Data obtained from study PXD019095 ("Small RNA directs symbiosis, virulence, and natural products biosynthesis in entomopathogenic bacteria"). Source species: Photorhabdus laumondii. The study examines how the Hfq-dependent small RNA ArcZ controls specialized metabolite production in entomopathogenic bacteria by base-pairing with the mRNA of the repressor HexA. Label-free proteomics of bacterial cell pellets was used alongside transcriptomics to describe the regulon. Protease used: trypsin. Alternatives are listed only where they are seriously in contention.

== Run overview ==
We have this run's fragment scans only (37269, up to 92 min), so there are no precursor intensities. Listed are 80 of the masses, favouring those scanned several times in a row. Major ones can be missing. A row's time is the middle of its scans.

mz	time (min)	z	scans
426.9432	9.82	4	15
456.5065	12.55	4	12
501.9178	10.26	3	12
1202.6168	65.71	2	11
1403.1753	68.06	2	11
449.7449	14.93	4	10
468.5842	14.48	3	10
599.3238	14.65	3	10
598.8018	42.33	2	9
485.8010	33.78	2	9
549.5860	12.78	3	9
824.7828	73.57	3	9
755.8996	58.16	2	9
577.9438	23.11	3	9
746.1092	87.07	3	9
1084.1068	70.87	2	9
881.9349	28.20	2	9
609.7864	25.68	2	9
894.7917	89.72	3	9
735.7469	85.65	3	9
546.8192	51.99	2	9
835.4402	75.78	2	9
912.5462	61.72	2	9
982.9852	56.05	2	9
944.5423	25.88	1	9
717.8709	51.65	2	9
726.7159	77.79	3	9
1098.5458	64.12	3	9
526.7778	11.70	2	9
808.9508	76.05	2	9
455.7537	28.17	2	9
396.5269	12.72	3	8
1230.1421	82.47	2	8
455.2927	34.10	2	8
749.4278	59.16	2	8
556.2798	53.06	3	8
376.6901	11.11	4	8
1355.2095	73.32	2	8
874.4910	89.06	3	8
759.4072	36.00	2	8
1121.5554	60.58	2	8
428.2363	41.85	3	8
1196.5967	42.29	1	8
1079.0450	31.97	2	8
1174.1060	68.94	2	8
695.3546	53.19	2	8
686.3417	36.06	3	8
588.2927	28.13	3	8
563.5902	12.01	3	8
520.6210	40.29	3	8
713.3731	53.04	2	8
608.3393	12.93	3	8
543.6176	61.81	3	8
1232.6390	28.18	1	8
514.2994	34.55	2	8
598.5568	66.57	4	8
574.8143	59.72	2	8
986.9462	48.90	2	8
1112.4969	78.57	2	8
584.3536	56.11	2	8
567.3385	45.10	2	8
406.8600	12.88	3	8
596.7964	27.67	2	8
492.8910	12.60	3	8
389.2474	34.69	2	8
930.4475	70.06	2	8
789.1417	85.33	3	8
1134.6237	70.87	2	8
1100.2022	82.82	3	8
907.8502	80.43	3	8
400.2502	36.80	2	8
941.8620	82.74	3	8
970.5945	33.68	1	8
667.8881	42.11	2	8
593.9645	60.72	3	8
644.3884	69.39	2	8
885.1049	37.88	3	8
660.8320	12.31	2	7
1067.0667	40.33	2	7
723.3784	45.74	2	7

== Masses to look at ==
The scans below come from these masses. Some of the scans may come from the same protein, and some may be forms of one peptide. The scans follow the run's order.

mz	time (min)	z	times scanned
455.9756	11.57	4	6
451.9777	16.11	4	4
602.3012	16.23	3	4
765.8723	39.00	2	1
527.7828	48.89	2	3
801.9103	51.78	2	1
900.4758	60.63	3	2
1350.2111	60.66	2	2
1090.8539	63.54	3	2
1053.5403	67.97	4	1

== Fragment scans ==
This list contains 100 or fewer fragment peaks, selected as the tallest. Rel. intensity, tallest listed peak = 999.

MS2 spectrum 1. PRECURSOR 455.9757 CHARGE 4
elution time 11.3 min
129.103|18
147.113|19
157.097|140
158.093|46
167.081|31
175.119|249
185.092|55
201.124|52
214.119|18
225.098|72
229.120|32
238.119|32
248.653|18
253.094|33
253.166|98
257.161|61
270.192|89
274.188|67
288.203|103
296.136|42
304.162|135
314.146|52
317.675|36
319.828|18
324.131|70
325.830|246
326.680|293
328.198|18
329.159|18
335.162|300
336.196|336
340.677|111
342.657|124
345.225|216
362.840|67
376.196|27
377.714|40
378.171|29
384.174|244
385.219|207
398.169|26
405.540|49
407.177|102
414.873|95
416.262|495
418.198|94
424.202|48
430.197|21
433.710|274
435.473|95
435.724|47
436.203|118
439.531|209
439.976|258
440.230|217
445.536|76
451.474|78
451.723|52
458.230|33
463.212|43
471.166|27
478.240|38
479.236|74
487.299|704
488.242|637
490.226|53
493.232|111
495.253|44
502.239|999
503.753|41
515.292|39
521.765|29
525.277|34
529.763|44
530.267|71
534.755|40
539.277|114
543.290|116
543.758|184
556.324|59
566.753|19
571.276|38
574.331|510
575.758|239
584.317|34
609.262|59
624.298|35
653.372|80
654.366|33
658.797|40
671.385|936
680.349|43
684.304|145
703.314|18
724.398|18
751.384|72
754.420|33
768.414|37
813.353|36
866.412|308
Best match: LRN[Deamidated]GTHADHM[Oxidation]PSAAAVR (confident)
From: Killer protein of pyocin s3 (GPY51_13220, A0A6L9JLV3)
Interpreted peaks: 157.10 internal PS-CO, 158.09 y(1)-NH3+, 167.08 internal PS-H2O, 175.12 y(1)+, 185.09 internal PS, 214.12 internal AAA, 225.10 internal DH-CO, 253.09 internal DH, 253.17 b(2)-NH3+, 257.16 y(2)-NH3+, 270.19 b(2)+, 274.19 y(2)+, 296.14 internal GTH, 324.13 internal HAD, 328.20 y(3)-NH3+, 329.16 internal RN[Deamidated]G, 335.16 b(9)+++, 336.20 y(7)++, 340.68 b(6)++, 345.23 y(3)+, 376.20 b(7)++, 384.17 b(10)+++, 385.22 b(3)+, 416.26 y(4)+, 433.71 b(8)++, 439.98 p-CH4SO++++, 440.23 p-CH4SO++++ iso1, 445.54 b(12)+++, 451.47 p-H2O++++, 451.72 p-NH3++++, 471.17 internal ADHM[Oxidation], 478.24 y(9)++, 487.30 y(5)+, 493.23 b(9)-H2O++, 502.24 b(9)++, 515.29 a(5)+, 525.28 b(5)-H2O+, 539.28 y(11)-CH4SO++, 543.29 b(5)+, 556.32 y(6)-H2O+, 566.75 b(10)-H2O++, 571.28 y(11)++, 574.33 y(6)+, 575.76 b(10)++, 653.37 y(7)-H2O+, 654.37 y(7)-H2O+ iso1, 658.80 b(12)-H2O++, 671.39 y(7)+, 680.35 b(6)+, 703.31 b(13)++, 751.38 b(7)+, 754.42 y(8)-CH4SO+, 866.41 b(8)+

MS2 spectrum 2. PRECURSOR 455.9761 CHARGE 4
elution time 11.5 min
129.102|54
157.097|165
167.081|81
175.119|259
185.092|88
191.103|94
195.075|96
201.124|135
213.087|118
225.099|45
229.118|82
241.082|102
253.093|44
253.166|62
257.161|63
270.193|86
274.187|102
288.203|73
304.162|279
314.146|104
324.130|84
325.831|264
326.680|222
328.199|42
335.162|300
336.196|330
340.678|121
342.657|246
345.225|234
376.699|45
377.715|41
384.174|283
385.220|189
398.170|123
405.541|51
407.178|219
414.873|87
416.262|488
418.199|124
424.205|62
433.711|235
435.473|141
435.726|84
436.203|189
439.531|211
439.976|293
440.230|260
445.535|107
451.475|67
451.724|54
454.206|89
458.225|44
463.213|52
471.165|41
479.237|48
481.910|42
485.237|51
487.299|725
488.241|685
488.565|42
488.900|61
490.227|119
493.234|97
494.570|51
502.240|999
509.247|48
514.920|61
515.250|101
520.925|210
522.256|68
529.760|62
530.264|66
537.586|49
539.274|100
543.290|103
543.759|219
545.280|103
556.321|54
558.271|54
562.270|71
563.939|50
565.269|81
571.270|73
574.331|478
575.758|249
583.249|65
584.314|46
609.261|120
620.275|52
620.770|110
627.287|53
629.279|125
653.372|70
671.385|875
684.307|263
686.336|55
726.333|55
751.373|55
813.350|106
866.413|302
The same precursor as scan 1 and at about the same time. Recurring here: scan 1's y(2)+, y(3)+, y(4)+, y(5)+, y(6)+, y(7)+, y(7)++ and y(11)++.
Best match: LRN[Deamidated]GTHADHM[Oxidation]PSAAAVR (probable)
From: Killer protein of pyocin s3 (GPY51_13220, A0A6L9JLV3)
Interpreted peaks: 157.10 internal PS-CO, 167.08 internal PS-H2O, 175.12 y(1)+, 185.09 internal PS, 225.10 internal DH-CO, 253.09 internal DH, 253.17 b(2)-NH3+, 257.16 y(2)-NH3+, 270.19 b(2)+, 274.19 y(2)+, 324.13 internal HAD, 328.20 y(3)-NH3+, 335.16 b(9)+++, 336.20 y(7)++, 340.68 b(6)++, 345.23 y(3)+, 384.17 b(10)+++, 385.22 b(3)+, 416.26 y(4)+, 433.71 b(8)++, 439.98 p-CH4SO++++, 440.23 p-CH4SO++++ iso1, 445.54 b(12)+++, 451.48 p-H2O++++, 451.72 p-NH3++++, 471.17 internal ADHM[Oxidation], 487.30 y(5)+, 493.23 b(9)-H2O++, 502.24 b(9)++, 539.27 y(11)-CH4SO++, 543.29 b(5)+, 556.32 y(6)-H2O+, 562.27 y(11)-H2O++, 571.27 y(11)++, 574.33 y(6)+, 575.76 b(10)++, 653.37 y(7)-H2O+, 671.39 y(7)+, 866.41 b(8)+

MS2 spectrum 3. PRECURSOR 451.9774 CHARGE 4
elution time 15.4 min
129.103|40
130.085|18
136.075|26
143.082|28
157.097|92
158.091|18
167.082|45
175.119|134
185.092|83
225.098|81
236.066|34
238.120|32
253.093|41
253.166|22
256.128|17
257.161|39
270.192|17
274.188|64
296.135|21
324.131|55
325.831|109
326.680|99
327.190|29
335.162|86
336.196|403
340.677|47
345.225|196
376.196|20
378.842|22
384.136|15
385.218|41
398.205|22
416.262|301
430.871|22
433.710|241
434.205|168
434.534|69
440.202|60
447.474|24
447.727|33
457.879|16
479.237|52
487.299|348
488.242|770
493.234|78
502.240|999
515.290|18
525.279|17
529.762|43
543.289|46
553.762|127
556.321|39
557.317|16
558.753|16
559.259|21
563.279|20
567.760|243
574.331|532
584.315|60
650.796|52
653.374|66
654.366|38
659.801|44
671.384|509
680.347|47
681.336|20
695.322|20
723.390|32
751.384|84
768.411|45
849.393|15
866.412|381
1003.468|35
Against scan 1, this peptide measures about 15.99 Da lighter. The peaks in common include scan 1's y(1)+, y(2)+, y(3)+, y(4)+, y(5)+, y(6)+, y(7)+ and y(7)++. Shifted by that mass, divided by the ion's charge: scan 1's b(10)++ to 567.76, b(10)+++ to 378.84, b(12)+++ to 440.20, b(13)++ to 695.32, y(11)++ to 563.28.
Best match: LRN[Deamidated]GTHADHMPSAAAVR (confident)
From: Killer protein of pyocin s3 (GPY51_13220, A0A6L9JLV3)
Interpreted peaks: 143.08 internal AA, 157.10 internal PS-CO, 158.09 y(1)-NH3+, 167.08 internal PS-H2O, 175.12 y(1)+, 185.09 internal PS, 225.10 internal DH-CO, 238.12 internal PSA-H2O, 253.09 internal DH, 253.17 b(2)-NH3+, 256.13 internal PSA, 257.16 y(2)-NH3+, 270.19 b(2)+, 274.19 y(2)+, 296.14 internal GTH, 324.13 internal HAD, 327.19 y(7)-H2O++, 335.16 b(9)+++, 336.20 y(7)++, 340.68 b(6)++, 345.23 y(3)+, 376.20 b(7)++, 378.84 b(10)+++, 384.14 internal DHM, 385.22 b(3)+, 398.21 internal PSAAA, 416.26 y(4)+, 433.71 b(8)++, 434.21 b(8)++ iso1, 440.20 b(12)+++, 447.47 p-H2O++++, 447.73 p-H2O++++ iso1, 487.30 y(5)+, 493.23 b(9)-H2O++, 502.24 b(9)++, 515.29 a(5)+, 525.28 b(5)-H2O+, 543.29 b(5)+, 556.32 y(6)-H2O+, 557.32 y(6)-H2O+ iso1, 558.75 b(10)-H2O++, 559.26 b(10)-H2O++ iso1, 563.28 y(11)++, 567.76 b(10)++, 574.33 y(6)+, 650.80 b(12)-H2O++, 653.37 y(7)-H2O+, 654.37 y(7)-H2O+ iso1, 659.80 b(12)++, 671.38 y(7)+, 680.35 b(6)+, 695.32 b(13)++, 723.39 a(7)+, 751.38 b(7)+, 849.39 b(8)-NH3+, 866.41 b(8)+, 1003.47 b(9)+

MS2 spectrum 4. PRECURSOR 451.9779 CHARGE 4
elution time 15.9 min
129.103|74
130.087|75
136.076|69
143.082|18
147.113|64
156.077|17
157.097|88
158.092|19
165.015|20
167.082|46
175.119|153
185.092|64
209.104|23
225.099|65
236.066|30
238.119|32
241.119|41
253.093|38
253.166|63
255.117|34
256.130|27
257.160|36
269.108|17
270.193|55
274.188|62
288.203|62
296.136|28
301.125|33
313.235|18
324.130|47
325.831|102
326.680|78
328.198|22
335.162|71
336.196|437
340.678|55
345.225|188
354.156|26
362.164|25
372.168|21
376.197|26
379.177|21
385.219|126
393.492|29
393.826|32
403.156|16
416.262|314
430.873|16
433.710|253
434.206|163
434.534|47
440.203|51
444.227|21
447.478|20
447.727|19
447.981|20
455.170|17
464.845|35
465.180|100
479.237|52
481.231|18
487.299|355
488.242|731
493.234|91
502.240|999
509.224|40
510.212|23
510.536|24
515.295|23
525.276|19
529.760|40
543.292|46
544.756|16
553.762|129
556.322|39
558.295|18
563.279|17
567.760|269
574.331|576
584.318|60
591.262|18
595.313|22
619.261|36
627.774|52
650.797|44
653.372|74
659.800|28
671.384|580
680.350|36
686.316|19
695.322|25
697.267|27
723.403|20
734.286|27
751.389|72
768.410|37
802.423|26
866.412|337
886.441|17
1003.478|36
The same precursor as scan 3. The peaks in common include scan 3's y(2)+, y(3)+, y(4)+, y(5)+, y(6)+, y(7)+, y(7)++ and y(11)++.
Best match: LRN[Deamidated]GTHADHMPSAAAVR (confident)
From: Killer protein of pyocin s3 (GPY51_13220, A0A6L9JLV3)
Interpreted peaks: 143.08 internal AA, 157.10 internal PS-CO, 158.09 y(1)-NH3+, 167.08 internal PS-H2O, 175.12 y(1)+, 185.09 internal PS, 209.10 internal HA, 225.10 internal DH-CO, 238.12 internal PSA-H2O, 253.09 internal DH, 253.17 b(2)-NH3+, 256.13 internal PSA, 257.16 y(2)-NH3+, 269.11 internal HM, 270.19 b(2)+, 274.19 y(2)+, 296.14 internal GTH, 324.13 internal HAD, 328.20 y(3)-NH3+, 335.16 b(9)+++, 336.20 y(7)++, 340.68 b(6)++, 345.23 y(3)+, 376.20 b(7)++, 385.22 b(3)+, 416.26 y(4)+, 433.71 b(8)++, 434.21 b(8)++ iso1, 440.20 b(12)+++, 447.48 p-H2O++++, 447.73 p-H2O++++ iso1, 447.98 p-H2O++++ iso2, 455.17 internal ADHM, 487.30 y(5)+, 493.23 b(9)-H2O++, 502.24 b(9)++, 515.30 a(5)+, 525.28 b(5)-H2O+, 543.29 b(5)+, 556.32 y(6)-H2O+, 563.28 y(11)++, 567.76 b(10)++, 574.33 y(6)+, 650.80 b(12)-H2O++, 653.37 y(7)-H2O+, 659.80 b(12)++, 671.38 y(7)+, 680.35 b(6)+, 686.32 b(13)-H2O++, 695.32 b(13)++, 751.39 b(7)+, 802.42 y(8)+, 866.41 b(8)+, 1003.48 b(9)+

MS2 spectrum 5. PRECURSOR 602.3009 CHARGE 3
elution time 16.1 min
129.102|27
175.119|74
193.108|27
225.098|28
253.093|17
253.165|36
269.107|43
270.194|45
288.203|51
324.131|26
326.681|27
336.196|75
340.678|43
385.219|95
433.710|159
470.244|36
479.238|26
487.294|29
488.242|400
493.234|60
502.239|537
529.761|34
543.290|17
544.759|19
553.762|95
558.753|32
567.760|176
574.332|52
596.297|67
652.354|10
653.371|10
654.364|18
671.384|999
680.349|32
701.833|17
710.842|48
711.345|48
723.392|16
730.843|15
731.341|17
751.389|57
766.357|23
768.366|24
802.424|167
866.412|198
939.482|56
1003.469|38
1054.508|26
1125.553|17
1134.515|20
The same neutral mass as scan 3, at another charge. The peaks in common include that scan's b(9)+, b(9)++, b(10)++, y(1)+, y(5)+, y(6)+, y(7)+ and y(7)++.
Best match: LRN[Deamidated]GTHADHMPSAAAVR (confident)
From: Killer protein of pyocin s3 (GPY51_13220, A0A6L9JLV3)
Interpreted peaks: 175.12 y(1)+, 225.10 internal DH-CO, 253.09 internal DH, 253.17 b(2)-NH3+, 269.11 internal HM, 270.19 b(2)+, 324.13 internal HAD, 336.20 y(7)++, 340.68 b(6)++, 385.22 b(3)+, 433.71 b(8)++, 470.24 y(9)++, 487.29 y(5)+, 493.23 b(9)-H2O++, 502.24 b(9)++, 543.29 b(5)+, 558.75 b(10)-H2O++, 567.76 b(10)++, 574.33 y(6)+, 596.30 p-H2O+++, 652.35 a(6)+, 653.37 y(7)-H2O+, 654.36 y(7)-NH3+, 671.38 y(7)+, 680.35 b(6)+, 701.83 y(14)-H2O++, 710.84 y(14)++, 711.35 y(14)++ iso1, 723.39 a(7)+, 730.84 b(14)++, 731.34 b(14)++ iso1, 751.39 b(7)+, 766.36 b(15)++, 802.42 y(8)+, 866.41 b(8)+, 939.48 y(9)+, 1003.47 b(9)+, 1054.51 y(10)+, 1125.55 y(11)+, 1134.52 b(10)+

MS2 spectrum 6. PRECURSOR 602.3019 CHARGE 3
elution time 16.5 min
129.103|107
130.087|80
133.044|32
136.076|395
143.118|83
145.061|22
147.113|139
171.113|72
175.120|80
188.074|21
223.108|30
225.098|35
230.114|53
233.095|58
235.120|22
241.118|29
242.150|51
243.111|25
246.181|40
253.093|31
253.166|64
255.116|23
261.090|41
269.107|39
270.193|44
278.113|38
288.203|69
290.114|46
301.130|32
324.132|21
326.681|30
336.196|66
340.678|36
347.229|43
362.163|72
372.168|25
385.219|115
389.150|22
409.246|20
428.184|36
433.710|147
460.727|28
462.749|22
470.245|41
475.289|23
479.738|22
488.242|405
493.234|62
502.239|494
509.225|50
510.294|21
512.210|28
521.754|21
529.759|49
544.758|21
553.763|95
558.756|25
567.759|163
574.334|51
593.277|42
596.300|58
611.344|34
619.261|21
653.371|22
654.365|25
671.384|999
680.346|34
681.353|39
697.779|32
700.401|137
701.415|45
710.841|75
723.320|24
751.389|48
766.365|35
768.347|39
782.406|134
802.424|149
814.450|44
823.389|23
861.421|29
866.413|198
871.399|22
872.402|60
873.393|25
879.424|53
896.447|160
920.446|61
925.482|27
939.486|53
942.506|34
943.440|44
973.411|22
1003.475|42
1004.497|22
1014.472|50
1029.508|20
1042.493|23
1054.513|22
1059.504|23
The same neutral mass as scan 4, at another charge. Recurring here: scan 4's b(9)+, b(9)++, b(10)++, y(1)+, y(6)+, y(7)+, y(7)++ and y(8)+.
Best match: LRN[Deamidated]GTHADHMPSAAAVR (confident)
From: Killer protein of pyocin s3 (GPY51_13220, A0A6L9JLV3)
Interpreted peaks: 143.12 internal AV-CO, 171.11 internal AV, 175.12 y(1)+, 225.10 internal DH-CO, 230.11 internal SAA, 242.15 internal AAV, 253.09 internal DH, 253.17 b(2)-NH3+, 269.11 internal HM, 270.19 b(2)+, 324.13 internal HAD, 336.20 y(7)++, 340.68 b(6)++, 385.22 b(3)+, 433.71 b(8)++, 470.25 y(9)++, 493.23 b(9)-H2O++, 502.24 b(9)++, 558.76 b(10)-H2O++, 567.76 b(10)++, 574.33 y(6)+, 596.30 p-H2O+++, 653.37 y(7)-H2O+, 654.37 y(7)-NH3+, 671.38 y(7)+, 680.35 b(6)+, 710.84 y(14)++, 751.39 b(7)+, 766.37 b(15)++, 802.42 y(8)+, 866.41 b(8)+, 939.49 y(9)+, 1003.48 b(9)+, 1054.51 y(10)+

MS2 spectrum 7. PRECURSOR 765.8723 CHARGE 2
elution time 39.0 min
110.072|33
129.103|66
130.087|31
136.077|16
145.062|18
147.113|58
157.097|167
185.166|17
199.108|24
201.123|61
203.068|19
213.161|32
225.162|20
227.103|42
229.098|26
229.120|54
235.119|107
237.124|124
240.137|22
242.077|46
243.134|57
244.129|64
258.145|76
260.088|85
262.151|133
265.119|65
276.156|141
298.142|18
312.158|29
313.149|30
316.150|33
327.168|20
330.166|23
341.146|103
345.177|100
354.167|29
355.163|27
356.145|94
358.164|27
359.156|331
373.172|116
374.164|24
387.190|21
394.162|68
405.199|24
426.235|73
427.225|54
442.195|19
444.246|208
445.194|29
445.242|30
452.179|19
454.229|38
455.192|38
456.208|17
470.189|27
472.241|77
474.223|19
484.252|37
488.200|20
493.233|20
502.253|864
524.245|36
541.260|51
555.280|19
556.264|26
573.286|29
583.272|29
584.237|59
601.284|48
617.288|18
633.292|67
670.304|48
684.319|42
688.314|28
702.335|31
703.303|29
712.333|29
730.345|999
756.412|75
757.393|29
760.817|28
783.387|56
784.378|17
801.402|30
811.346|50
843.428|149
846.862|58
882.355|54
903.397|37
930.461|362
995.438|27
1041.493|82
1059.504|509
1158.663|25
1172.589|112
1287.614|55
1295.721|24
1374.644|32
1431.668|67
Best match: VGSDIESLPMPEEK (confident)
From: Killer protein of pyocin s3 (GPY51_13220, A0A6L9JLV3)
Interpreted peaks: 129.10 a(2)+, 130.09 y(1)-NH3+, 145.06 internal GS, 147.11 y(1)+, 157.10 b(2)+, 199.11 internal PE-CO, 201.12 internal SL, 203.07 internal SD, 227.10 internal PE, 229.10 internal PM, 229.12 internal DI, 242.08 internal GSD-H2O, 243.13 internal IE, 244.13 b(3)+, 258.15 y(2)-H2O+, 260.09 internal GSD, 276.16 y(2)+, 298.14 internal SDI-H2O, 312.16 internal IES-H2O, 316.15 internal SDI, 330.17 internal IES, 341.15 b(4)-H2O+, 356.15 internal PEE, 358.16 internal DIE, 359.16 b(4)+, 373.17 internal GSDI, 387.19 y(3)-H2O+, 405.20 y(3)+, 427.23 internal ESLP, 444.25 a(5)+, 445.19 internal SDIE, 445.24 a(5)+ iso1, 454.23 b(5)-H2O+, 455.19 internal PMPE, 472.24 b(5)+, 502.25 y(4)+, 573.29 a(6)+, 583.27 b(6)-H2O+, 584.24 internal PMPEE, 601.28 b(6)+, 633.29 y(5)+, 670.30 b(7)-H2O+, 688.31 b(7)+, 712.33 y(6)-H2O+, 730.35 y(6)+, 783.39 b(8)-H2O+, 784.38 b(8)-H2O+ iso1, 801.40 b(8)+, 843.43 y(7)+, 930.46 y(8)+, 1041.49 y(9)-H2O+, 1059.50 y(9)+, 1172.59 y(10)+, 1287.61 y(11)+, 1374.64 y(12)+, 1431.67 y(13)+

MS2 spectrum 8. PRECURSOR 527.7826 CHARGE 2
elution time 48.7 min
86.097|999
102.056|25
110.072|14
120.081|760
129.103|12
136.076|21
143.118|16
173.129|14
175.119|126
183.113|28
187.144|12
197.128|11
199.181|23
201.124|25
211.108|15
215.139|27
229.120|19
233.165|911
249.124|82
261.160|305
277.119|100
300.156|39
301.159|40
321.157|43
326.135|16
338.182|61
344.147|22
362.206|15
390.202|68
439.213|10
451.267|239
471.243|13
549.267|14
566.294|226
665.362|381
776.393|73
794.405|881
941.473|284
Best match: LFEVDLYR (confident)
From: Killer protein of pyocin s3 (GPY51_13220, A0A6L9JLV3)
Interpreted peaks: 86.10 Imm-L/I, 102.06 Imm-E, 120.08 Imm-F, 136.08 Imm-Y, 175.12 y(1)+, 201.12 internal EV-CO, 211.11 internal EV-H2O, 229.12 internal EV, 233.17 a(2)+, 249.12 internal FE-CO, 261.16 b(2)+, 277.12 internal FE, 321.16 y(2)-NH3+, 326.14 internal EVD-H2O, 338.18 y(2)+, 344.15 internal EVD, 362.21 a(3)+, 390.20 b(3)+, 451.27 y(3)+, 471.24 y(7)++, 549.27 y(4)-NH3+, 566.29 y(4)+, 665.36 y(5)+, 776.39 y(6)-H2O+, 794.41 y(6)+, 941.47 y(7)+

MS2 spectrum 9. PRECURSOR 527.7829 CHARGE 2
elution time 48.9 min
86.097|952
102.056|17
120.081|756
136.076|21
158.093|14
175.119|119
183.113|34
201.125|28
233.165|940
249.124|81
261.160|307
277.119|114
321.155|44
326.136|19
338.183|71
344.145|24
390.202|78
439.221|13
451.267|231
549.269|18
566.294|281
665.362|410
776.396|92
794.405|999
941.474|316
The same precursor as scan 8 and at about the same time. The peaks in common include that scan's b(3)+, y(1)+, y(2)+, y(3)+, y(4)+, y(5)+, y(6)+ and y(7)+.
Best match: LFEVDLYR (confident)
From: Killer protein of pyocin s3 (GPY51_13220, A0A6L9JLV3)
Interpreted peaks: 86.10 Imm-L/I, 102.06 Imm-E, 120.08 Imm-F, 136.08 Imm-Y, 158.09 y(1)-NH3+, 175.12 y(1)+, 233.17 a(2)+, 249.12 internal FE-CO, 261.16 b(2)+, 277.12 internal FE, 321.16 y(2)-NH3+, 326.14 internal EVD-H2O, 338.18 y(2)+, 344.15 internal EVD, 390.20 b(3)+, 451.27 y(3)+, 549.27 y(4)-NH3+, 566.29 y(4)+, 665.36 y(5)+, 776.40 y(6)-H2O+, 794.41 y(6)+, 941.47 y(7)+

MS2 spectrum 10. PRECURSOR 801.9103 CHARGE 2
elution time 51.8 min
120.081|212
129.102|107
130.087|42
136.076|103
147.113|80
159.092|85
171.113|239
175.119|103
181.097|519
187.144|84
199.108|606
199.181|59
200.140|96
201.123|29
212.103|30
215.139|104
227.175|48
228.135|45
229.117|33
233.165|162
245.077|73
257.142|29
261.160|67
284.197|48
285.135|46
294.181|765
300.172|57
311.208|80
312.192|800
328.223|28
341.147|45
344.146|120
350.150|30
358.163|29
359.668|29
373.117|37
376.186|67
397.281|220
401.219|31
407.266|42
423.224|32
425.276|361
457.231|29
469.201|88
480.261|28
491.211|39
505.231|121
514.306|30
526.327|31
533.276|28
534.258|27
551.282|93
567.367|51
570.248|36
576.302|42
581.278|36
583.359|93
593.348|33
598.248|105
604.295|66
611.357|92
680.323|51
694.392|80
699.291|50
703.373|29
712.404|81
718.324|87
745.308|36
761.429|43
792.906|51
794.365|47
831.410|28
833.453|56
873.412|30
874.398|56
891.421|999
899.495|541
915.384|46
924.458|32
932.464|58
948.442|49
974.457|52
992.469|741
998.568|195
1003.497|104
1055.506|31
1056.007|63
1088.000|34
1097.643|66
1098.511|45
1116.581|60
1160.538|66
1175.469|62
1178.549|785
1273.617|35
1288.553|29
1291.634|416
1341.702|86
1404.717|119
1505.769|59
Best match: PTILWTPNEQEFK (confident)
From: Killer protein of pyocin s3 (GPY51_13220, A0A6L9JLV3)
Interpreted peaks: 120.08 Imm-F, 129.10 y(1)-H2O+, 130.09 y(1)-NH3+, 147.11 y(1)+, 159.09 Imm-W, 171.11 a(2)+, 181.10 b(2)-H2O+, 187.14 internal TI-CO, 199.11 b(2)+, 199.18 internal IL-CO, 212.10 internal PN, 215.14 internal TI, 227.18 internal IL, 284.20 a(3)+, 294.18 y(2)+, 300.17 internal LW, 312.19 b(3)+, 328.22 internal TIL, 341.15 internal PNE, 397.28 a(4)+, 401.22 internal LWT, 407.27 b(4)-H2O+, 423.22 y(3)+, 425.28 b(4)+, 469.20 internal PNEQ, 514.31 internal TILW, 533.28 y(4)-H2O+, 534.26 y(4)-NH3+, 551.28 y(4)+, 583.36 a(5)+, 593.35 b(5)-H2O+, 598.25 internal PNEQE, 611.36 b(5)+, 680.32 y(5)+, 694.39 b(6)-H2O+, 712.40 b(6)+, 745.31 internal PNEQEF, 792.91 p-H2O++, 794.37 y(6)+, 873.41 y(7)-H2O+, 874.40 y(7)-NH3+, 891.42 y(7)+, 974.46 y(8)-H2O+, 992.47 y(8)+, 1160.54 y(9)-H2O+, 1178.55 y(9)+, 1273.62 y(10)-H2O+, 1291.63 y(10)+, 1404.72 y(11)+, 1505.77 y(12)+

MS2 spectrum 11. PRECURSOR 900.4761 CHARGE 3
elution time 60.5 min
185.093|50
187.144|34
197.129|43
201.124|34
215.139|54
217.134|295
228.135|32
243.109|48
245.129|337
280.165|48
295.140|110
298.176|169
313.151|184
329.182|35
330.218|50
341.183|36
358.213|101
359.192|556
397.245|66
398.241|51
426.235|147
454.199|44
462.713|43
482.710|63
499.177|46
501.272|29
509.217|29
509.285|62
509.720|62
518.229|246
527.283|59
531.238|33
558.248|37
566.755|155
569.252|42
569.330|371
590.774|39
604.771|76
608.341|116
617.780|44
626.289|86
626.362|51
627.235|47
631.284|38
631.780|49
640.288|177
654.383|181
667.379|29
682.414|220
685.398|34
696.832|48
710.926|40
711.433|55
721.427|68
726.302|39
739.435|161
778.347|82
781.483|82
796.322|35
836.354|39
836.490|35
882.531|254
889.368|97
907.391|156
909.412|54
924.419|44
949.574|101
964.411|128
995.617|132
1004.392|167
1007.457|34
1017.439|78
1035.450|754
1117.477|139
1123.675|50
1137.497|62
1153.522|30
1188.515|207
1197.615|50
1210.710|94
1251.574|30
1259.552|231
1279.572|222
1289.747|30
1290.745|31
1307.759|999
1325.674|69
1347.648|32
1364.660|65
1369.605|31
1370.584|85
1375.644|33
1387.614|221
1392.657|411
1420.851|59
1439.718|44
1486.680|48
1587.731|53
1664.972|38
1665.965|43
Best match: APAHTGNEEQPFIPSQITVLPIPDK (confident)
From: Killer protein of pyocin s3 (GPY51_13220, A0A6L9JLV3)
Interpreted peaks: 185.09 internal PS, 187.14 internal IT-CO, 197.13 internal IT-H2O, 201.12 internal TV, 215.14 internal IT, 217.13 internal PF-CO, 245.13 internal PF, 280.17 internal IPS-H2O, 295.14 internal PSQ-H2O, 298.18 internal IPS, 313.15 internal PSQ, 329.18 internal SQI, 341.18 y(3)-H2O+, 358.21 internal PFI, 359.19 y(3)+, 426.24 internal IPSQ, 454.20 b(9)++, 509.72 b(10)-NH3++, 518.23 b(10)++, 527.28 internal PSQIT, 558.25 b(11)-NH3++, 566.76 b(11)++, 569.33 y(5)+, 631.78 b(12)-NH3++, 640.29 b(12)++, 654.38 y(12)++, 682.41 y(6)+, 696.83 b(13)++, 710.93 y(13)++, 711.43 y(13)++ iso1, 778.35 b(8)+, 781.48 y(7)+, 882.53 y(8)+, 907.39 b(9)+, 995.62 y(9)+, 1007.46 a(10)+, 1017.44 b(10)-H2O+, 1035.45 b(10)+, 1123.68 y(10)+, 1210.71 y(11)+, 1251.57 a(12)+, 1279.57 b(12)+, 1289.75 y(12)-H2O+, 1290.75 y(12)-H2O+ iso1, 1307.76 y(12)+, 1364.66 a(13)+, 1392.66 b(13)+, 1420.85 y(13)+, 1664.97 y(15)+, 1665.97 y(15)+ iso1

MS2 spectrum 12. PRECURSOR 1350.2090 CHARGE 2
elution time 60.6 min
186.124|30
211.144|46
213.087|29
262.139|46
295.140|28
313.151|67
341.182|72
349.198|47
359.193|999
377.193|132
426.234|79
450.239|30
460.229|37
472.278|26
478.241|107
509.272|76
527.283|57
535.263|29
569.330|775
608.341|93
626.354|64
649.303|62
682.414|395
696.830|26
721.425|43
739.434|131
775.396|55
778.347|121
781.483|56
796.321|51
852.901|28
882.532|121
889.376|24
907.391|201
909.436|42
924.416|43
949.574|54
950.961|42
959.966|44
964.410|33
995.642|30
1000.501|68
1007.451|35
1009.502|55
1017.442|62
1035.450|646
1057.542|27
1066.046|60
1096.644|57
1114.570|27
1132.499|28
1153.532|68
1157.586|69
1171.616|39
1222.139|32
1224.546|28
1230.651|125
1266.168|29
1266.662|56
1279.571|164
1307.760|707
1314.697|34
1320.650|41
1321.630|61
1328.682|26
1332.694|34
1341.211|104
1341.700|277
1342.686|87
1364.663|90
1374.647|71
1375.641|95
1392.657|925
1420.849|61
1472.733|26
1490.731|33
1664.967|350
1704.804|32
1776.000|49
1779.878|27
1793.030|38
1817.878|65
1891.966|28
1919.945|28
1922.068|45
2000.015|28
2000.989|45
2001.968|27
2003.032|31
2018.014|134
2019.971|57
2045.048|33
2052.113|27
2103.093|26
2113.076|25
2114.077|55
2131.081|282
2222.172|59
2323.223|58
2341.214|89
The same neutral mass as scan 11, in a different charge state and at about the same time. Recurring here: that scan's y(3)+, y(5)+, y(6)+, y(7)+, y(8)+, y(12)+, y(13)+ and y(15)+.
Best match: APAHTGNEEQPFIPSQITVLPIPDK (confident)
From: Killer protein of pyocin s3 (GPY51_13220, A0A6L9JLV3)
Interpreted peaks: 211.14 internal IP, 213.09 internal PD, 262.14 y(2)+, 295.14 internal PSQ-H2O, 313.15 internal PSQ, 341.18 y(3)-H2O+, 349.20 a(4)+, 359.19 y(3)+, 377.19 b(4)+, 426.23 internal IPSQ, 450.24 a(5)+, 460.23 b(5)-H2O+, 472.28 y(4)+, 478.24 b(5)+, 527.28 internal PSQIT, 535.26 b(6)+, 569.33 y(5)+, 626.35 internal PSQITV, 649.30 b(7)+, 682.41 y(6)+, 696.83 b(13)++, 778.35 b(8)+, 781.48 y(7)+, 852.90 b(16)++, 882.53 y(8)+, 889.38 b(9)-H2O+, 907.39 b(9)+, 909.44 b(17)++, 950.96 b(18)-H2O++, 959.97 b(18)++, 1000.50 b(19)-H2O++, 1007.45 a(10)+, 1009.50 b(19)++, 1017.44 b(10)-H2O+, 1035.45 b(10)+, 1057.54 b(20)-NH3++, 1066.05 b(20)++, 1114.57 b(21)++, 1132.50 b(11)+, 1222.14 y(22)-NH3++, 1230.65 y(22)++, 1266.17 y(23)++, 1266.66 y(23)++ iso1, 1279.57 b(12)+, 1307.76 y(12)+, 1314.70 y(24)++, 1341.21 p-H2O++, 1341.70 p-NH3++, 1364.66 a(13)+, 1374.65 b(13)-H2O+, 1375.64 b(13)-NH3+, 1392.66 b(13)+, 1420.85 y(13)+, 1664.97 y(15)+, 1704.80 b(16)+, 1776.00 y(16)-NH3+, 1793.03 y(16)+, 1817.88 b(17)+, 1922.07 y(17)+, 2000.99 b(19)-NH3+, 2001.97 b(19)-NH3+ iso1, 2018.01 b(19)+, 2103.09 a(20)+, 2113.08 b(20)-H2O+, 2114.08 b(20)-NH3+, 2131.08 b(20)+, 2222.17 y(20)+, 2323.22 y(21)+, 2341.21 b(22)+

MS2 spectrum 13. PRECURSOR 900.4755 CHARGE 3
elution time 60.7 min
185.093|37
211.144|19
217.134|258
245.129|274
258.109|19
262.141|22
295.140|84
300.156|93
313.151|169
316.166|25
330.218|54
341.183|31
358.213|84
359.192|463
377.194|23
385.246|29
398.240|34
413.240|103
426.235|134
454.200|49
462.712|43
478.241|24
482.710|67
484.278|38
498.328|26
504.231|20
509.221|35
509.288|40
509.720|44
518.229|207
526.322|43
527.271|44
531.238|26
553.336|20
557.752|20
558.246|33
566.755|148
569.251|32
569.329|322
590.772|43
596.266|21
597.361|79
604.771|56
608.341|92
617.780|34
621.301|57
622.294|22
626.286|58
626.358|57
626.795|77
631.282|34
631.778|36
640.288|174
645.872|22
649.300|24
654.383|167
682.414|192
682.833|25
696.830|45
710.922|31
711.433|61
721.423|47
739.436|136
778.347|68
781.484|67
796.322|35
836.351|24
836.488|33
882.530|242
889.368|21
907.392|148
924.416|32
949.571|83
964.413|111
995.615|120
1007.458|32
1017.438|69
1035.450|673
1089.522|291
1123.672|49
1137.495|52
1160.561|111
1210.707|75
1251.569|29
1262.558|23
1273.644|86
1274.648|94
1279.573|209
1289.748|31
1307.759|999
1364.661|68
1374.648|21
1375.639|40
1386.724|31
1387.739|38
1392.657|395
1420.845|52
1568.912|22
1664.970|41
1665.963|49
Same neutral mass as scan 12, at another charge and at about the same time. Shared peaks include that scan's y(3)+, y(5)+, y(6)+, y(7)+, y(8)+, y(12)+, y(13)+ and y(15)+.
Best match: APAHTGNEEQPFIPSQITVLPIPDK (confident)
From: Killer protein of pyocin s3 (GPY51_13220, A0A6L9JLV3)
Interpreted peaks: 185.09 internal PS, 211.14 internal IP, 217.13 internal PF-CO, 245.13 internal PF, 258.11 internal EQ, 262.14 y(2)+, 295.14 internal PSQ-H2O, 313.15 internal PSQ, 341.18 y(3)-H2O+, 358.21 internal PFI, 359.19 y(3)+, 377.19 b(4)+, 426.24 internal IPSQ, 454.20 b(9)++, 478.24 b(5)+, 509.22 b(10)-H2O++, 509.72 b(10)-NH3++, 518.23 b(10)++, 553.34 y(10)-H2O++, 557.75 b(11)-H2O++, 558.25 b(11)-NH3++, 566.76 b(11)++, 569.33 y(5)+, 626.36 internal PSQITV, 631.78 b(12)-NH3++, 640.29 b(12)++, 645.87 y(12)-NH3++, 649.30 b(7)+, 654.38 y(12)++, 682.41 y(6)+, 696.83 b(13)++, 710.92 y(13)++, 778.35 b(8)+, 781.48 y(7)+, 882.53 y(8)+, 907.39 b(9)+, 995.62 y(9)+, 1007.46 a(10)+, 1017.44 b(10)-H2O+, 1035.45 b(10)+, 1123.67 y(10)+, 1210.71 y(11)+, 1251.57 a(12)+, 1279.57 b(12)+, 1289.75 y(12)-H2O+, 1307.76 y(12)+, 1364.66 a(13)+, 1374.65 b(13)-H2O+, 1375.64 b(13)-NH3+, 1392.66 b(13)+, 1420.85 y(13)+, 1664.97 y(15)+, 1665.96 y(15)+ iso1

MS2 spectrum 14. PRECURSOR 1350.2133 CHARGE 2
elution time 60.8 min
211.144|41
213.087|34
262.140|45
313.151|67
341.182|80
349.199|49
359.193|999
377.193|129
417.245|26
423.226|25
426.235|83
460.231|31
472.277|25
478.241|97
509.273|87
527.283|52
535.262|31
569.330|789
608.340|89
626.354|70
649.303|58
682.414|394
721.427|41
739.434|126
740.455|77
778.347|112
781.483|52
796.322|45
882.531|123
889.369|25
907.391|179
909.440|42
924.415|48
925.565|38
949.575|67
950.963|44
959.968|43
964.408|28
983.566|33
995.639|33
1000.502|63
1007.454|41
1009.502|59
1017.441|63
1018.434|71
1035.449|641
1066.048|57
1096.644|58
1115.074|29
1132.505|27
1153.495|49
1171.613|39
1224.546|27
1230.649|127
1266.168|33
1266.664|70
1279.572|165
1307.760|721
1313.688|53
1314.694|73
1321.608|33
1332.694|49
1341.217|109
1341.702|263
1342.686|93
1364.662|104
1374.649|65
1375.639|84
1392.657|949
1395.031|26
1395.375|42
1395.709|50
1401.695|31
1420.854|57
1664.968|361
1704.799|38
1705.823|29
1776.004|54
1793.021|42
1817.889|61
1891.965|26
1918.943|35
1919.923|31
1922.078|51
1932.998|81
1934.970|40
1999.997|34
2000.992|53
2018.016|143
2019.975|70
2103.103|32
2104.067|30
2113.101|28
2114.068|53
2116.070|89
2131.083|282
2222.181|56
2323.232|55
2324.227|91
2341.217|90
The same neutral mass as scan 11, at another charge and at about the same time. Shared peaks include that scan's y(3)+, y(5)+, y(6)+, y(7)+, y(8)+, y(12)+, y(13)+ and y(15)+.
Best match: APAHTGNEEQPFIPSQITVLPIPDK (confident)
From: Killer protein of pyocin s3 (GPY51_13220, A0A6L9JLV3)
Interpreted peaks: 211.14 internal IP, 213.09 internal PD, 262.14 y(2)+, 313.15 internal PSQ, 341.18 y(3)-H2O+, 349.20 a(4)+, 359.19 y(3)+, 377.19 b(4)+, 423.23 internal PIPD, 426.24 internal IPSQ, 460.23 b(5)-H2O+, 472.28 y(4)+, 478.24 b(5)+, 527.28 internal PSQIT, 535.26 b(6)+, 569.33 y(5)+, 626.35 internal PSQITV, 649.30 b(7)+, 682.41 y(6)+, 778.35 b(8)+, 781.48 y(7)+, 882.53 y(8)+, 907.39 b(9)+, 909.44 b(17)++, 950.96 b(18)-H2O++, 959.97 b(18)++, 1000.50 b(19)-H2O++, 1007.45 a(10)+, 1009.50 b(19)++, 1017.44 b(10)-H2O+, 1018.43 b(10)-NH3+, 1035.45 b(10)+, 1066.05 b(20)++, 1132.51 b(11)+, 1230.65 y(22)++, 1266.17 y(23)++, 1266.66 y(23)++ iso1, 1279.57 b(12)+, 1307.76 y(12)+, 1314.69 y(24)++, 1341.22 p-H2O++, 1341.70 p-NH3++, 1364.66 a(13)+, 1374.65 b(13)-H2O+, 1375.64 b(13)-NH3+, 1392.66 b(13)+, 1420.85 y(13)+, 1664.97 y(15)+, 1704.80 b(16)+, 1705.82 b(16)+ iso1, 1776.00 y(16)-NH3+, 1793.02 y(16)+, 1817.89 b(17)+, 1918.94 b(18)+, 1919.92 b(18)+ iso1, 1922.08 y(17)+, 2000.00 b(19)-H2O+, 2000.99 b(19)-NH3+, 2018.02 b(19)+, 2103.10 a(20)+, 2114.07 b(20)-NH3+, 2131.08 b(20)+, 2222.18 y(20)+, 2323.23 y(21)+, 2324.23 y(21)+ iso1, 2341.22 b(22)+

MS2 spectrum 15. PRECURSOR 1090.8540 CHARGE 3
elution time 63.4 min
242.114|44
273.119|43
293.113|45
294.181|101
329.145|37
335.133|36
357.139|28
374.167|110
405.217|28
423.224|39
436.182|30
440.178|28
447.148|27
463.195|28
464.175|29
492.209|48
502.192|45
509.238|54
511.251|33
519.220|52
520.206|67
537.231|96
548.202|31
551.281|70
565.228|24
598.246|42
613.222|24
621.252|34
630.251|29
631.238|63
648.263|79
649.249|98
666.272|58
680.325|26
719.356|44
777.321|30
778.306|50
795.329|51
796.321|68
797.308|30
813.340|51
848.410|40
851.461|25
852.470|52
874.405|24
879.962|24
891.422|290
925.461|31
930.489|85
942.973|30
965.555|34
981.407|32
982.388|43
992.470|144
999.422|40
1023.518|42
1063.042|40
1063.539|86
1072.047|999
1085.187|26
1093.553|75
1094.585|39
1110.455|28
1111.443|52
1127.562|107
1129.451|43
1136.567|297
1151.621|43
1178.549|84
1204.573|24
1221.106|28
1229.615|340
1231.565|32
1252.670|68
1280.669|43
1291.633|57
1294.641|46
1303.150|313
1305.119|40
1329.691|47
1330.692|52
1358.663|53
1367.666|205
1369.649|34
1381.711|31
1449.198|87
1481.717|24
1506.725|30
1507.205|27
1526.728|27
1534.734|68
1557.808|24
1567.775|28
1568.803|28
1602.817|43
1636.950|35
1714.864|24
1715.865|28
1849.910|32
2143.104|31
Compared with scan 10, this peptide measures about 1667.73 Da heavier. Shared peaks include that scan's y(2)+, y(3)+, y(4)+, y(5)+, y(7)+, y(8)+, y(9)+ and y(10)+.
Best match: TTGNYEFWEPGETRPTILWTPNEQEFK (confident)
From: Killer protein of pyocin s3 (GPY51_13220, A0A6L9JLV3)
Interpreted peaks: 242.11 b(3)-H2O+, 273.12 internal TGN, 293.11 internal YE, 294.18 y(2)+, 335.13 internal GNY, 357.14 b(4)-NH3+, 374.17 b(4)+, 405.22 y(3)-H2O+, 423.22 y(3)+, 436.18 internal TGNY, 440.18 internal YEF, 463.20 internal EFW, 464.18 internal GNYE, 509.24 a(5)+, 519.22 b(5)-H2O+, 520.21 b(5)-NH3+, 537.23 b(5)+, 551.28 y(4)+, 598.25 internal PNEQE, 648.26 b(6)-H2O+, 649.25 b(6)-NH3+, 666.27 b(6)+, 680.33 y(5)+, 795.33 b(7)-H2O+, 796.32 b(7)-NH3+, 813.34 b(7)+, 879.96 y(14)++, 891.42 y(7)+, 930.49 y(15)++, 981.41 b(8)-H2O+, 982.39 b(8)-NH3+, 992.47 y(8)+, 999.42 b(8)+, 1023.52 y(17)++, 1063.04 y(18)-H2O++, 1063.54 y(18)-NH3++, 1072.05 y(18)++, 1110.46 b(9)-H2O+, 1111.44 b(9)-NH3+, 1127.56 y(19)-H2O++, 1136.57 y(19)++, 1178.55 y(9)+, 1229.62 y(20)++, 1291.63 y(10)+, 1303.15 y(21)++, 1358.66 y(22)-H2O++, 1367.67 y(22)++, 1449.20 y(23)++, 1534.73 y(25)++, 1602.82 y(13)+

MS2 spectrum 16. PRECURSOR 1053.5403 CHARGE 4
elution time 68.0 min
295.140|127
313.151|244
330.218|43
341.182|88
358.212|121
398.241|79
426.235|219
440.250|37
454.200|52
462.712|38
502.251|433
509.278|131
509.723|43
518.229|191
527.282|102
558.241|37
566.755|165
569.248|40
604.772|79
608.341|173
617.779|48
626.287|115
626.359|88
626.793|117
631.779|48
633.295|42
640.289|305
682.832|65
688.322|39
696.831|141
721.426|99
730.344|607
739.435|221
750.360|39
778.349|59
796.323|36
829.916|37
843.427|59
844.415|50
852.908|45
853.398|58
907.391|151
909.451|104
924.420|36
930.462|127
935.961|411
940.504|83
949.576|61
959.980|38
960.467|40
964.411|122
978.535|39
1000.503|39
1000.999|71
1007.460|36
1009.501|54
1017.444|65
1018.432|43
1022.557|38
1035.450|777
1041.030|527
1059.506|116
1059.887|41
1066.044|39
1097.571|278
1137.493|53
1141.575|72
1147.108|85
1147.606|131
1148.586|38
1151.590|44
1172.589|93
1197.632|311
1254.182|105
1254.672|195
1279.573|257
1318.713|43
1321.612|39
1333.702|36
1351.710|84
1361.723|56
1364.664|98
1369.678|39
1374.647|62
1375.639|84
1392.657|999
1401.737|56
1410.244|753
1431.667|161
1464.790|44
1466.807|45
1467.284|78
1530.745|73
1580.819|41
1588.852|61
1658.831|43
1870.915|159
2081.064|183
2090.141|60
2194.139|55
Against scan 14, the neutral mass is about 1511.72 Da heavier. Recurring here: that scan's b(9)+, b(10)+, b(12)+, b(13)+, b(17)++, b(18)++, b(19)++ and b(20)++. Moved by the same mass: that scan's y(3)+ to 1870.92 (y(17)+ here), y(5)+ to 2081.06 (y(19)+ here), y(6)+ to 2194.14 (y(20)+ here).
Best match: APAHTGNEEQPFIPSQITVLPIPDKVGSDIESLPMPEEK (confident)
From: Killer protein of pyocin s3 (GPY51_13220, A0A6L9JLV3)
Interpreted peaks: 295.14 internal PSQ-H2O, 313.15 internal PSQ, 341.18 internal PDK, 358.21 internal PFI, 426.24 internal IPSQ, 440.25 internal PDKV, 454.20 b(9)++, 502.25 y(4)+, 518.23 b(10)++, 527.28 internal PSQIT, 558.24 b(11)-NH3++, 566.76 b(11)++, 626.36 internal PSQITV, 631.78 b(12)-NH3++, 633.30 y(5)+, 640.29 b(12)++, 688.32 b(13)-NH3++, 696.83 b(13)++, 730.34 y(6)+, 750.36 a(8)+, 778.35 b(8)+, 829.92 y(15)++, 843.43 y(7)+, 852.91 b(16)++, 853.40 b(16)++ iso1, 907.39 b(9)+, 909.45 b(17)++, 930.46 y(8)+, 935.96 y(17)++, 940.50 y(26)+++, 959.98 b(18)++, 960.47 b(18)++ iso1, 1000.50 b(19)-H2O++, 1001.00 b(19)-NH3++, 1007.46 a(10)+, 1009.50 b(19)++, 1017.44 b(10)-H2O+, 1018.43 b(10)-NH3+, 1035.45 b(10)+, 1041.03 y(19)++, 1059.51 y(9)+, 1066.04 b(20)++, 1097.57 y(20)++, 1147.11 y(21)++, 1147.61 y(21)++ iso1, 1172.59 y(10)+, 1197.63 y(22)++, 1254.18 y(23)++, 1254.67 y(23)++ iso1, 1279.57 b(12)+, 1361.72 y(25)++, 1364.66 a(13)+, 1374.65 y(12)+, 1375.64 b(13)-NH3+, 1392.66 b(13)+, 1401.74 y(26)-NH3++, 1410.24 y(26)++, 1431.67 y(13)+, 1530.75 y(14)+, 1588.85 y(29)++, 1658.83 y(15)+, 1870.92 y(17)+, 2081.06 y(19)+, 2194.14 y(20)+

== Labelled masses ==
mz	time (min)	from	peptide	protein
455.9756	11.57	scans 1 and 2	LRN[Deamidated]GTHADHM[Oxidation]PSAAAVR	Killer protein of pyocin s3 (A0A6L9JLV3)
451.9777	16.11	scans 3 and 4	LRN[Deamidated]GTHADHMPSAAAVR	Killer protein of pyocin s3 (A0A6L9JLV3)
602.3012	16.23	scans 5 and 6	LRN[Deamidated]GTHADHMPSAAAVR	Killer protein of pyocin s3 (A0A6L9JLV3)
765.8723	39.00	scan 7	VGSDIESLPMPEEK	Killer protein of pyocin s3 (A0A6L9JLV3)
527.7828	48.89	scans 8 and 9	LFEVDLYR	Killer protein of pyocin s3 (A0A6L9JLV3)
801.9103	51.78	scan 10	PTILWTPNEQEFK	Killer protein of pyocin s3 (A0A6L9JLV3)
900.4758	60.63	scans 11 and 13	APAHTGNEEQPFIPSQITVLPIPDK	Killer protein of pyocin s3 (A0A6L9JLV3)
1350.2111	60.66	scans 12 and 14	APAHTGNEEQPFIPSQITVLPIPDK	Killer protein of pyocin s3 (A0A6L9JLV3)
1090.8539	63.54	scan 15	TTGNYEFWEPGETRPTILWTPNEQEFK	Killer protein of pyocin s3 (A0A6L9JLV3)
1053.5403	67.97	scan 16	APAHTGNEEQPFIPSQITVLPIPDKVGSDIESLPMPEEK	Killer protein of pyocin s3 (A0A6L9JLV3)

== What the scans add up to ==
- Scans 1, 2, 3, 4, 5, 6, 7, 8, 9, 10, 11, 12, 13, 14, 15 and 16: 7 peptides of Killer protein of pyocin s3 (GPY51_13220, A0A6L9JLV3). These scans cover residues 333-398, 426-433 and 439-455 of its 553 residues.